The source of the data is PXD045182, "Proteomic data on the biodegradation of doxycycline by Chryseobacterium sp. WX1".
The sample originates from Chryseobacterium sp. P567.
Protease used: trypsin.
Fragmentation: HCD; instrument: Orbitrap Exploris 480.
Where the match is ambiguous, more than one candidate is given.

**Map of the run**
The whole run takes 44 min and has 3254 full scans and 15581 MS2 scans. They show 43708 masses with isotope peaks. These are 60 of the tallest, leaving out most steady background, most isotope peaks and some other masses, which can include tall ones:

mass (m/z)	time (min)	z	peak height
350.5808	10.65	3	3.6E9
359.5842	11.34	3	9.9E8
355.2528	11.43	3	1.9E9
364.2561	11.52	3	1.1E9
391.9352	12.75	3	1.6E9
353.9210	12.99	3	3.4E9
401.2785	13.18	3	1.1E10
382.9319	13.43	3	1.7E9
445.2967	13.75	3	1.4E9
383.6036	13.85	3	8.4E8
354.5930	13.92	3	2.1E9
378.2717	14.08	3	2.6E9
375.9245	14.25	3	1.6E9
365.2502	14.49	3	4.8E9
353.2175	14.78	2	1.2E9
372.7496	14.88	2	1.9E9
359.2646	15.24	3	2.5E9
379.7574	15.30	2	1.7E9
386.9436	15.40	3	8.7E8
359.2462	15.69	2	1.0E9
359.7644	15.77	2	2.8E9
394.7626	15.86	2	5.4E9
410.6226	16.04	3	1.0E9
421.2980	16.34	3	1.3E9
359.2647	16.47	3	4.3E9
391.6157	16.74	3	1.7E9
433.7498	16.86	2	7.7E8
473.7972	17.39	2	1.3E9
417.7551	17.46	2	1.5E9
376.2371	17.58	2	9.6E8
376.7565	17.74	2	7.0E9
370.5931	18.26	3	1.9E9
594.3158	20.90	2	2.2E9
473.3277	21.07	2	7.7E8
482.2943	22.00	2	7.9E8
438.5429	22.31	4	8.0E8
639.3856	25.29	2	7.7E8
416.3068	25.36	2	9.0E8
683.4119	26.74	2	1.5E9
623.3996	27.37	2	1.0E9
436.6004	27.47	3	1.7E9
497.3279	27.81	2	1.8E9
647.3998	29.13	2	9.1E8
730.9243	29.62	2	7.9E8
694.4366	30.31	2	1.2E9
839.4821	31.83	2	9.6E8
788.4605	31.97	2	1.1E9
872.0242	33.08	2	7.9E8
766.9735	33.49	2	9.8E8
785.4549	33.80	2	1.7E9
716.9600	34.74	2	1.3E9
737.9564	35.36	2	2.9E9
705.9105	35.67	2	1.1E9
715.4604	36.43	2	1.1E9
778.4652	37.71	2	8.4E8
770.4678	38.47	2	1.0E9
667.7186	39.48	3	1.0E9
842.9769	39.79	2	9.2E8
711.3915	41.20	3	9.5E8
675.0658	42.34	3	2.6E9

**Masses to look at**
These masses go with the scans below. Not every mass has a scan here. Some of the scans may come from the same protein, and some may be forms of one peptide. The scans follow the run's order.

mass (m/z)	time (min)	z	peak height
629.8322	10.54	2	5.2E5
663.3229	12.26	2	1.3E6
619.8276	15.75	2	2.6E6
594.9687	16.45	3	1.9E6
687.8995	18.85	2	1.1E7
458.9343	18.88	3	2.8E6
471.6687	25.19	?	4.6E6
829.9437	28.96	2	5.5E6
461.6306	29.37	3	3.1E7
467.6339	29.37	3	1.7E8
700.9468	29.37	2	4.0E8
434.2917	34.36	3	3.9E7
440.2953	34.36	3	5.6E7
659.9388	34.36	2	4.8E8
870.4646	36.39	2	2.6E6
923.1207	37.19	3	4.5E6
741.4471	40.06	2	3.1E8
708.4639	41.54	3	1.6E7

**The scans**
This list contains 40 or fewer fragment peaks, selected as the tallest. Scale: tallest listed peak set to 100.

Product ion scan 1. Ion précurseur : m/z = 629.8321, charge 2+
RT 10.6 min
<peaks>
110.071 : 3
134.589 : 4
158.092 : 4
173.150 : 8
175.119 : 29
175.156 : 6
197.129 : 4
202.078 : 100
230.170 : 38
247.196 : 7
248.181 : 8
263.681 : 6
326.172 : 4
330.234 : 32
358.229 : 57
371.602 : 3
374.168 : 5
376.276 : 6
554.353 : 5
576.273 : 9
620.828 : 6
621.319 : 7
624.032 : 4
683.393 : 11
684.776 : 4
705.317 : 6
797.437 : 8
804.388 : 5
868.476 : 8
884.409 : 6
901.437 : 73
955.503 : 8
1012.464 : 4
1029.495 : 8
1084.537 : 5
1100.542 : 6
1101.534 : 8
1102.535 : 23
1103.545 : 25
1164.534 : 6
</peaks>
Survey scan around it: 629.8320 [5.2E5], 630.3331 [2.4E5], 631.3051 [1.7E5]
Peptide: [TMT6plex]-QPVENASER
Probability correct: 99%
Protein: Biopolymer transporter ExbD (EU348_01920, A0A411DHY3, Chryseobacterium indologenes)
Fragment annotation: 158.092: y1-NH3 | 175.119: y1 | 197.129: internal PV | 230.170: intact tag | 326.172: internal PVE | 330.234: a1 | 358.229: b1 | 374.168: y3-NH3 | 554.353: b3 | 576.273: y5 | 620.828: p-H2O^2+ | 621.319: p-NH3^2+ | 683.393: b4 | 705.317: y6 | 797.437: b5 | 804.388: y7 | 868.476: b6 | 884.409: y8-NH3 | 901.437: y8 | 955.503: b7 | 1084.537: b8

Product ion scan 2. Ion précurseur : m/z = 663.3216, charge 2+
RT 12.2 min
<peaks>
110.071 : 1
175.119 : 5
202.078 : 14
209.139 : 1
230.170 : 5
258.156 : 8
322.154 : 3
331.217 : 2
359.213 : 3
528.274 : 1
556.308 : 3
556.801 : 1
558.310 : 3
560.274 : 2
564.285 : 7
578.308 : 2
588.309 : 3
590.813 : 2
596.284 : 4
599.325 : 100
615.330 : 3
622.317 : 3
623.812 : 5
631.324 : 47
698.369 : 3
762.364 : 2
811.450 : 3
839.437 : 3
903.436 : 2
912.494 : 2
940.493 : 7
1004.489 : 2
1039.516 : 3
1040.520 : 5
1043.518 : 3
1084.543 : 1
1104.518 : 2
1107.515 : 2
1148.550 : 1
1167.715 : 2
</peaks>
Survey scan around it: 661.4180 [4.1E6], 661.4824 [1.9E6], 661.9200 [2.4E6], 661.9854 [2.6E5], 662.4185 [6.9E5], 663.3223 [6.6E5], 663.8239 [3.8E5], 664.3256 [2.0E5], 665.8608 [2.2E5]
Peptide: [TMT6plex]-EAQGM[Oxidation]LEM[Oxidation]R
Probability correct: 90%
Protein: Transcription elongation factor GreA (greA, A0A411DSR2, Chryseobacterium indologenes)
Fragment annotation: 175.119: y1 | 230.170: intact tag | 258.156: y2-CH4SO | 322.154: y2 | 331.217: a1 | 359.213: b1 | 558.310: b3 | 564.285: y4 | 615.330: b4 | 631.324: p-CH4SO^2+ | 698.369: b5-CH4SO | 762.364: b5 | 811.450: b6-CH4SO | 903.436: y8-CH4SO | 940.493: b7-CH4SO | 1004.489: b7

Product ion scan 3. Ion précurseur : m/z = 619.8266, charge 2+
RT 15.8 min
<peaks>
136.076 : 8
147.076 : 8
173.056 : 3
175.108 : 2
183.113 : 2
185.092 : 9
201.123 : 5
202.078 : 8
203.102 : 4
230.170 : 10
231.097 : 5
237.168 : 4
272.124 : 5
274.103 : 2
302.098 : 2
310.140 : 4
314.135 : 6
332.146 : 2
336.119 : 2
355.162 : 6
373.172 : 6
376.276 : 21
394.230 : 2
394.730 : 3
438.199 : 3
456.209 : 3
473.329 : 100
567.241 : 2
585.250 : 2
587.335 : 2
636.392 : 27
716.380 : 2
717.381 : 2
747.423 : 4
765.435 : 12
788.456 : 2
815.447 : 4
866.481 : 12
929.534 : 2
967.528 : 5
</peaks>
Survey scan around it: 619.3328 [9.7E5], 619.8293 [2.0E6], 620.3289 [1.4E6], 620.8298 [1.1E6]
Peptide: GDVTTEYPK[TMT6plex]
Probability correct: 99%
Protein: Biopolymer transporter ExbD (EU348_01920, A0A411DHY3, Chryseobacterium indologenes)
Fragment annotation: 136.076: imm Y | 173.056: b2 | 175.108: internal TT-CO | 183.113: internal VT-H2O | 185.092: internal TT-H2O | 201.123: internal VT | 203.102: internal TT | 230.170: intact tag | 231.097: internal TE | 272.124: b3 | 314.135: internal TTE-H2O | 332.146: internal TTE | 355.162: b4-H2O | 373.172: b4 | 376.276: y1 | 456.209: b5-H2O | 473.329: y2 | 585.250: b6-H2O | 636.392: y3 | 747.423: y4-H2O | 765.435: y4 | 866.481: y5 | 967.528: y6

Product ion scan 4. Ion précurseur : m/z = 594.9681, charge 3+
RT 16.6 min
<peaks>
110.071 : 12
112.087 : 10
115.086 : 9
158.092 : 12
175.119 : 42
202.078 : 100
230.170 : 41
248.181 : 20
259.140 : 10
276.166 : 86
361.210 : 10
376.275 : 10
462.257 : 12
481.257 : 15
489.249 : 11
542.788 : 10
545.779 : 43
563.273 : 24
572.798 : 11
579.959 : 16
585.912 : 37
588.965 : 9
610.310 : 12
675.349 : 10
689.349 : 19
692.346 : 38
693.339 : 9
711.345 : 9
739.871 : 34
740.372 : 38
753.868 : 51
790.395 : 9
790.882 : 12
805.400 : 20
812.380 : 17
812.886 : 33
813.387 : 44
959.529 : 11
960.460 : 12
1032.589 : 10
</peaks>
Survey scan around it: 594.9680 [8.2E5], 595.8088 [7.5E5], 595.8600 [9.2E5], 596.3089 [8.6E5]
Peptide: [TMT6plex]-MTTEERIEASETR selected as M+1
Probability correct: 99%
Protein: Acyl-CoA thioesterase (EU348_03790, A0A411DIX3, Chryseobacterium indologenes)
Fragment annotation: 112.087: imm R-NH3 | 158.092: y1-NH3 | 175.119: y1 | 230.170: intact tag | 259.140: y2-NH3 | 276.166: y2 | 361.210: b1 | 462.257: b2 | 481.257: y8^2+ | 489.249: b6^2+ | 545.779: y9^2+ | 563.273: y5 | 610.310: b8^2+ | 689.349: b10^2+ | 692.346: b4 | 711.345: y12^2+ | 753.868: b11^2+ | 805.400: y7 | 960.460: b6-NH3

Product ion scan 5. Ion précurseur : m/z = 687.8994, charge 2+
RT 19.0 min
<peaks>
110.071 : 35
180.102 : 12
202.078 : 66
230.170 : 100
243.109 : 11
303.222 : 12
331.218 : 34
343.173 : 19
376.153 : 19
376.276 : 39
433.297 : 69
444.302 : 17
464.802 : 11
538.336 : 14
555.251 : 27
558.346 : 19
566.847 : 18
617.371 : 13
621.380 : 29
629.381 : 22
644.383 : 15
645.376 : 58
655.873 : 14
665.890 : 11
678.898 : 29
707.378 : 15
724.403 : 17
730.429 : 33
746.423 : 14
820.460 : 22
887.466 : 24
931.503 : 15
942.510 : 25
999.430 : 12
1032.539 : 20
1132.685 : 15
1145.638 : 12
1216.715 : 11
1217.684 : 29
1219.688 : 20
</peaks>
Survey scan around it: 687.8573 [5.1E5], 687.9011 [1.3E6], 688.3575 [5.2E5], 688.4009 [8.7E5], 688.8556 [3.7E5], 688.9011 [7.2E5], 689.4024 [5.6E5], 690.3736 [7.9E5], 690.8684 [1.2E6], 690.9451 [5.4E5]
Peptide: [TMT6plex]-TINATPDGK[TMT6plex]
Probability correct: 90%
Protein: Biopolymer transporter ExbD (EU348_01920, A0A411DHY3, Chryseobacterium indologenes)
Fragment annotation: 230.170: intact tag | 303.222: a1 | 331.218: b1 | 376.276: y1 | 433.297: y2 | 444.302: b2 | 558.346: b3 | 629.381: b4 | 645.376: y4 | 678.898: p-H2O^2+ | 730.429: b5 | 746.423: y5 | 931.503: y7 | 942.510: b7

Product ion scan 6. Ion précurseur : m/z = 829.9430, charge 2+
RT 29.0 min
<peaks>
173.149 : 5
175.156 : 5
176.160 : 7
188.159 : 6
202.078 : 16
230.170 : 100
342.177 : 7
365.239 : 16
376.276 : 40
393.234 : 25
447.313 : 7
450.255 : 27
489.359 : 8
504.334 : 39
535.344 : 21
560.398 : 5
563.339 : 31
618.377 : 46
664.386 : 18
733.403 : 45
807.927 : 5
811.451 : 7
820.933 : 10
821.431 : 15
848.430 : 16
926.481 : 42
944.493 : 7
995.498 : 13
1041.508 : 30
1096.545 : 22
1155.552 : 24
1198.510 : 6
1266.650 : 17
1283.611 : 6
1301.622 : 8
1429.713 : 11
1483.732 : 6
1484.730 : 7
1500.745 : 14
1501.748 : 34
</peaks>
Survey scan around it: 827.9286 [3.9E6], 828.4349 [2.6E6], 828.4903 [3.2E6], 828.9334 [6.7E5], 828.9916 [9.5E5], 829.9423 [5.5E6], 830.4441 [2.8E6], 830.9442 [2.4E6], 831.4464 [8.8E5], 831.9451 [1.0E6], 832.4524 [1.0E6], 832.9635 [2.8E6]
Peptide: [TMT6plex]-YGITFDNNEK[TMT6plex]
Probability correct: 99%
Protein: Biopolymer transporter ExbD (EU348_01920, A0A411DHY3, Chryseobacterium indologenes) (or a close relative)
Fragment annotation: 230.170: intact tag | 365.239: a1 | 376.276: y1 | 393.234: b1 | 450.255: b2 | 535.344: a3 | 563.339: b3 | 664.386: b4 | 733.403: y4 | 811.451: b5 | 820.933: p-H2O^2+ | 821.431: p-NH3^2+ | 848.430: y5 | 926.481: b6 | 995.498: y6 | 1096.545: y7 | 1266.650: y9 | 1283.611: b9

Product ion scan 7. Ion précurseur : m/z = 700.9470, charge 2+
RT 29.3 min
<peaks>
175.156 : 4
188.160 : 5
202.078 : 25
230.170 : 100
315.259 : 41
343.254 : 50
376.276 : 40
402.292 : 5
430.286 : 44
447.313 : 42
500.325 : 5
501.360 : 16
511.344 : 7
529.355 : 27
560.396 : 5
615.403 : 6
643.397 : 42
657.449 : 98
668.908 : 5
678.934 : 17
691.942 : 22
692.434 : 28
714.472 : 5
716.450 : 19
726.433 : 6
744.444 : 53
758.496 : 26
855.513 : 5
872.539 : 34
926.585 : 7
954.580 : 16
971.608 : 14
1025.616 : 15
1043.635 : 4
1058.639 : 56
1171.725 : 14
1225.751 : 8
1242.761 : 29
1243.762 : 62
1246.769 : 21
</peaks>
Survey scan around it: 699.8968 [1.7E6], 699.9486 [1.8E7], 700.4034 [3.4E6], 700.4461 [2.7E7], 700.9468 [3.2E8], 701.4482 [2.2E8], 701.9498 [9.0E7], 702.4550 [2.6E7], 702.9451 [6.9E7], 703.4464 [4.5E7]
Peptide: [TMT6plex]-ISVNTPIAK[TMT6plex]
Probability correct: 99%
Protein: Transcription elongation factor GreA (greA, A0A411DSR2, Chryseobacterium indologenes)
Fragment annotation: 230.170: intact tag | 315.259: a1 | 343.254: b1 | 376.276: y1 | 402.292: a2 | 430.286: b2 | 447.313: y2 | 501.360: a3 | 511.344: b3-H2O | 529.355: b3 | 560.396: y3 | 615.403: a4 | 643.397: b4 | 657.449: y4 | 691.942: p-H2O^2+ | 692.434: p-NH3^2+ | 716.450: a5 | 726.433: b5-H2O | 744.444: b5 | 758.496: y5 | 855.513: y6-NH3 | 872.539: y6 | 926.585: a7 | 954.580: b7 | 971.608: y7 | 1025.616: b8 | 1058.639: y8

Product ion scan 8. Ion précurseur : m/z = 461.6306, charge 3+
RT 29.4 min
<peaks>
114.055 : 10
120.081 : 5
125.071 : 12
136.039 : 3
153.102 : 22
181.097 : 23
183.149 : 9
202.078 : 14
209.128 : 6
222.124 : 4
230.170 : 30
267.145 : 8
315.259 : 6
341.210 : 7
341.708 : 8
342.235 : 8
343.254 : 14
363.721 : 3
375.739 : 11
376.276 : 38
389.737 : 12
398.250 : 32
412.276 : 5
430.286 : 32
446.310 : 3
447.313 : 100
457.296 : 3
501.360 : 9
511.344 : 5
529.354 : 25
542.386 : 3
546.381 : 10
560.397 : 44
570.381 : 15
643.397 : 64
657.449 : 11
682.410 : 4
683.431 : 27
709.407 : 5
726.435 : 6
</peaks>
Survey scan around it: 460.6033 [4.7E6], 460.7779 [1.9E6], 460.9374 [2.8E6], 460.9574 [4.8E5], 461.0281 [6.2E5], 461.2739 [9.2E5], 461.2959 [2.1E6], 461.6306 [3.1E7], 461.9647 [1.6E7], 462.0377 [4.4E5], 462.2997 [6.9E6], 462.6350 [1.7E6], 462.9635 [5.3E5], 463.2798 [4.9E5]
Against scan 7, this peptide measures about 18.01 Da lighter. Recurring here: scan 7's b1, b2, b3, b4, y1, y2, y3 and y4. Moved by the same mass: scan 7's b5 to 726.435.
Peptide: [TMT6plex]-ISVNT[Dehydrated]PIAK[TMT6plex]
Probability correct: 90%
Protein: Transcription elongation factor GreA (greA, A0A411DSR2, Chryseobacterium indologenes)
Fragment annotation: 153.102: internal T[Dehydrated]P-CO | 181.097: internal T[Dehydrated]P | 230.170: intact tag | 315.259: a1 | 343.254: b1 | 376.276: y1 | 412.276: b2-H2O | 430.286: b2 | 447.313: y2 | 501.360: a3 | 511.344: b3-H2O | 529.354: b3 | 542.386: y3-H2O | 560.397: y3 | 643.397: b4 | 657.449: y4 | 709.407: b5-NH3 | 726.435: b5

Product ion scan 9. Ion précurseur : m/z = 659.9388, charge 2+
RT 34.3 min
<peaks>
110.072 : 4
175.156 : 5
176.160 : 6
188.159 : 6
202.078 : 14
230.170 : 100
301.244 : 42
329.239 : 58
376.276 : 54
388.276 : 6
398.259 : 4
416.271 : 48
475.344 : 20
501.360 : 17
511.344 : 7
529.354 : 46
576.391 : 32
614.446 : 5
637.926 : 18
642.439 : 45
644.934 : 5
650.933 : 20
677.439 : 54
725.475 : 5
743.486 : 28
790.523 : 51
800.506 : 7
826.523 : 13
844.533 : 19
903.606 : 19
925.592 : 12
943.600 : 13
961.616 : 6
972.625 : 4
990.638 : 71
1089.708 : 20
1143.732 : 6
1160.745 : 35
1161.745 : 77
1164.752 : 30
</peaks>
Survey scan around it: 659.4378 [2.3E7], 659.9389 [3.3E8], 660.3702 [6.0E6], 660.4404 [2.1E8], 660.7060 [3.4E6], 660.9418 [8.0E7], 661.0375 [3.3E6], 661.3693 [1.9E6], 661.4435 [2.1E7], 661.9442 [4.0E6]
Peptide: [TMT6plex]-VSILTTVK[TMT6plex]
Probability correct: 99%
Protein: Transcription elongation factor GreA (greA, A0A411DSR2, Chryseobacterium indologenes)
Fragment annotation: 230.170: intact tag | 301.244: a1 | 329.239: b1 | 376.276: y1 | 388.276: a2 | 398.259: b2-H2O | 416.271: b2 | 475.344: y2 | 501.360: a3 | 511.344: b3-H2O | 529.354: b3 | 576.391: y3 | 614.446: a4 | 642.439: b4 | 650.933: p-H2O^2+ | 677.439: y4 | 725.475: b5-H2O | 743.486: b5 | 790.523: y5 | 826.523: b6-H2O | 844.533: b6 | 903.606: y6 | 925.592: b7-H2O | 943.600: b7 | 972.625: y7-H2O | 990.638: y7

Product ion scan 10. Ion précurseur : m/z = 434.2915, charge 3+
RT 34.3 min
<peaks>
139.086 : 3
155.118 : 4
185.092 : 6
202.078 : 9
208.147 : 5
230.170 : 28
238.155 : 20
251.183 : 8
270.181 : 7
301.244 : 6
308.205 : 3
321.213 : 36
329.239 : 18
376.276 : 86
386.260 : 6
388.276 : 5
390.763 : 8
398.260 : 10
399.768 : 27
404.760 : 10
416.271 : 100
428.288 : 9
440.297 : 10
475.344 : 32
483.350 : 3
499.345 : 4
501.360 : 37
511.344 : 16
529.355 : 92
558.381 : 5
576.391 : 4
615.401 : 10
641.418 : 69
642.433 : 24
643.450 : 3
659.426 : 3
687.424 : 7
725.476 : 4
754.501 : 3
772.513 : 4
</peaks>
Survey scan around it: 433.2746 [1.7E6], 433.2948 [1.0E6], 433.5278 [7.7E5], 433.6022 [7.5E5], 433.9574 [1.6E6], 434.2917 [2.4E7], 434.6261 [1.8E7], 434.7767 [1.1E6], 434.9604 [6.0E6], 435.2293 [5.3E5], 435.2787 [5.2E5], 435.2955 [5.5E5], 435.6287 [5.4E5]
Against scan 9, this peptide measures about 18.01 Da lighter. The peaks in common include scan 9's b1, b2, b3, b4, y1, y2 and y3. Shifted by that mass: that scan's b5 to 725.476, y4 to 659.426, y5 to 772.513.
Peptide: [TMT6plex]-VSILT[Dehydrated]TVK[TMT6plex]
Probability correct: 75%
Alternatives: [TMT6plex]-VSILTT[Dehydrated]VK[TMT6plex] (15%)
The fragments leave the site open.
Protein: Transcription elongation factor GreA (greA, A0A411DSR2, Chryseobacterium indologenes)
Fragment annotation (first sequence): 185.092: internal T[Dehydrated]T | 230.170: intact tag | 301.244: a1 | 321.213: y4-H2O^2+ | 329.239: b1 | 376.276: y1 | 388.276: a2 | 398.260: b2-H2O | 416.271: b2 | 428.288: p-H2O^3+ | 475.344: y2 | 501.360: a3 | 511.344: b3-H2O | 529.355: b3 | 558.381: y3-H2O | 576.391: y3 | 641.418: y4-H2O | 642.433: b4 | 659.426: y4 | 725.476: b5 | 754.501: y5-H2O | 772.513: y5

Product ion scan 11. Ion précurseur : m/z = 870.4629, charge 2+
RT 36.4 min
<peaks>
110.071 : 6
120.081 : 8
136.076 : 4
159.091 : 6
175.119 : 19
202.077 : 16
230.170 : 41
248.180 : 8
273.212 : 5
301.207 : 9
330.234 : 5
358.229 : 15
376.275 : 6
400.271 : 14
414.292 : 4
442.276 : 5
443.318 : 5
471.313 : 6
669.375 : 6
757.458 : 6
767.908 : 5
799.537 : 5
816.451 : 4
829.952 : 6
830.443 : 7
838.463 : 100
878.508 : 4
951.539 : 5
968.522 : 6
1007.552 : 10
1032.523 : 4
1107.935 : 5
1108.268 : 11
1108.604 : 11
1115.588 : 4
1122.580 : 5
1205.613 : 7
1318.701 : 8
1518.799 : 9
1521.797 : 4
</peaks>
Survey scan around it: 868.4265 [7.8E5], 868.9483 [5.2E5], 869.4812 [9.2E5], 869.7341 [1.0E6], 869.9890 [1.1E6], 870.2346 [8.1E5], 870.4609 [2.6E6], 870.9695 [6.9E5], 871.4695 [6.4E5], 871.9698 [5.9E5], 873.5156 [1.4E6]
Peptide: [TMT6plex]-QLM[Oxidation]DEVAFITATR
Probability correct: 99%
Protein: Acyl-CoA thioesterase (EU348_03790, A0A411DIX3, Chryseobacterium indologenes)
Fragment annotation: 120.081: imm F | 175.119: y1 | 230.170: intact tag | 330.234: a1 | 358.229: b1 | 443.318: a2 | 471.313: b2 | 669.375: b4-CH4SO | 838.463: p-CH4SO^2+ | 878.508: y8 | 968.522: b7-CH4SO | 1007.552: y9 | 1032.523: b7 | 1115.588: b8-CH4SO | 1122.580: y10 | 1205.613: y11-CH4SO | 1318.701: y12-CH4SO

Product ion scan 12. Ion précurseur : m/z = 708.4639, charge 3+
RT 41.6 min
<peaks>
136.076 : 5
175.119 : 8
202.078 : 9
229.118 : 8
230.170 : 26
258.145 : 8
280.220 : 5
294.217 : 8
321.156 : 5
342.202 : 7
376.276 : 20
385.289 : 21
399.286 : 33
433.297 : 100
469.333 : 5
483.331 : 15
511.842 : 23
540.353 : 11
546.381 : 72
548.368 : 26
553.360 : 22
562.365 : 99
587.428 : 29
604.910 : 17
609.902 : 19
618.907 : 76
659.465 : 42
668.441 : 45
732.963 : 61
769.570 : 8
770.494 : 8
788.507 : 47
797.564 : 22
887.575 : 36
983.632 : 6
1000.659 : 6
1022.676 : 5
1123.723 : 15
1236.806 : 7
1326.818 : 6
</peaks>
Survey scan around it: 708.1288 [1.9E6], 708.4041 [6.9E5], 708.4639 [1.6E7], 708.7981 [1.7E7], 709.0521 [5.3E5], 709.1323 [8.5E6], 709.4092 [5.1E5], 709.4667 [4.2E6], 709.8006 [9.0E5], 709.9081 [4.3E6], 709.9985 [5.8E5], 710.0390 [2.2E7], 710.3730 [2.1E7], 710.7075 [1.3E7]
Peptide: [TMT6plex]-K[TMT6plex]PIPAGTIVELIGK[TMT6plex]
Probability correct: 99%
Protein: Acyl-CoA thioesterase (EU348_03790, A0A411DIX3, Chryseobacterium indologenes)
Fragment annotation: 229.118: internal VE | 230.170: intact tag | 294.217: b1^2+ | 342.202: internal IVE | 376.276: y1 | 399.286: b3^2+ | 433.297: y2 | 483.331: b5^2+ | 511.842: b6^2+ | 546.381: y3 | 553.360: b7-H2O^2+ | 562.365: b7^2+ | 587.428: b1 | 609.902: b8-H2O^2+ | 618.907: b8^2+ | 659.465: y4 | 668.441: b9^2+ | 732.963: b10^2+ | 769.570: a3 | 770.494: y5-H2O | 788.507: y5 | 797.564: b3 | 887.575: y6 | 983.632: y7-NH3 | 1000.659: y7 | 1022.676: b6 | 1123.723: b7 | 1236.806: b8 | 1326.818: y11

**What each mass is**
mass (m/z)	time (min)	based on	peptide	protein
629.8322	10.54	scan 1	[TMT6plex]-QPVENASER	Biopolymer transporter ExbD (A0A411DHY3)
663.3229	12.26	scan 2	[TMT6plex]-EAQGM[Oxidation]LEM[Oxidation]R	greA
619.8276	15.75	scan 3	GDVTTEYPK[TMT6plex]	Biopolymer transporter ExbD (A0A411DHY3)
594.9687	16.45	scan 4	[TMT6plex]-MTTEERIEASETR selected as M+1	Acyl-CoA thioesterase (A0A411DIX3)
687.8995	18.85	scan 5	[TMT6plex]-TINATPDGK[TMT6plex]	Biopolymer transporter ExbD (A0A411DHY3)
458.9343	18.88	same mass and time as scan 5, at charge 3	[TMT6plex]-TINATPDGK[TMT6plex]	Biopolymer transporter ExbD (A0A411DHY3)
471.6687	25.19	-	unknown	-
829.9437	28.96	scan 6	[TMT6plex]-YGITFDNNEK[TMT6plex]	Biopolymer transporter ExbD (A0A411DHY3) (or a close relative)
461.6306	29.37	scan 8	[TMT6plex]-ISVNT[Dehydrated]PIAK[TMT6plex]	greA
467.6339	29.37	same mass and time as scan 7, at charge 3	[TMT6plex]-ISVNTPIAK[TMT6plex]	greA
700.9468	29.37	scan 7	[TMT6plex]-ISVNTPIAK[TMT6plex]	greA
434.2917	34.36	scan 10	[TMT6plex]-VSILT[Dehydrated]TVK[TMT6plex] (site uncertain)	greA
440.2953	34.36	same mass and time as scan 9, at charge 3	[TMT6plex]-VSILTTVK[TMT6plex]	greA
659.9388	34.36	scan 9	[TMT6plex]-VSILTTVK[TMT6plex]	greA
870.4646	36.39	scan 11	[TMT6plex]-QLM[Oxidation]DEVAFITATR	Acyl-CoA thioesterase (A0A411DIX3)
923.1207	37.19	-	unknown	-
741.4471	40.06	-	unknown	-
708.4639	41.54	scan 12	[TMT6plex]-K[TMT6plex]PIPAGTIVELIGK[TMT6plex]	Acyl-CoA thioesterase (A0A411DIX3)

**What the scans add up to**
- Scans 1, 3, 5 and 6: 4 peptides of Biopolymer transporter ExbD (EU348_01920, A0A411DHY3, Chryseobacterium indologenes). These scans cover residues 61-69, 73-81, 92-101 and 166-174 of its 202 residues. 1 of the peptides could also come from a close relative.
- Scans 2, 7, 8, 9 and 10: 3 peptides of Transcription elongation factor GreA (greA, A0A411DSR2, Chryseobacterium indologenes). These scans cover residues 52-60, 84-91 and 118-126 of its 156 residues.
- Scans 4, 11 and 12: 3 peptides of Acyl-CoA thioesterase (EU348_03790, A0A411DIX3, Chryseobacterium indologenes). These scans cover residues 1-13, 36-48 and 66-79 of its 127 residues.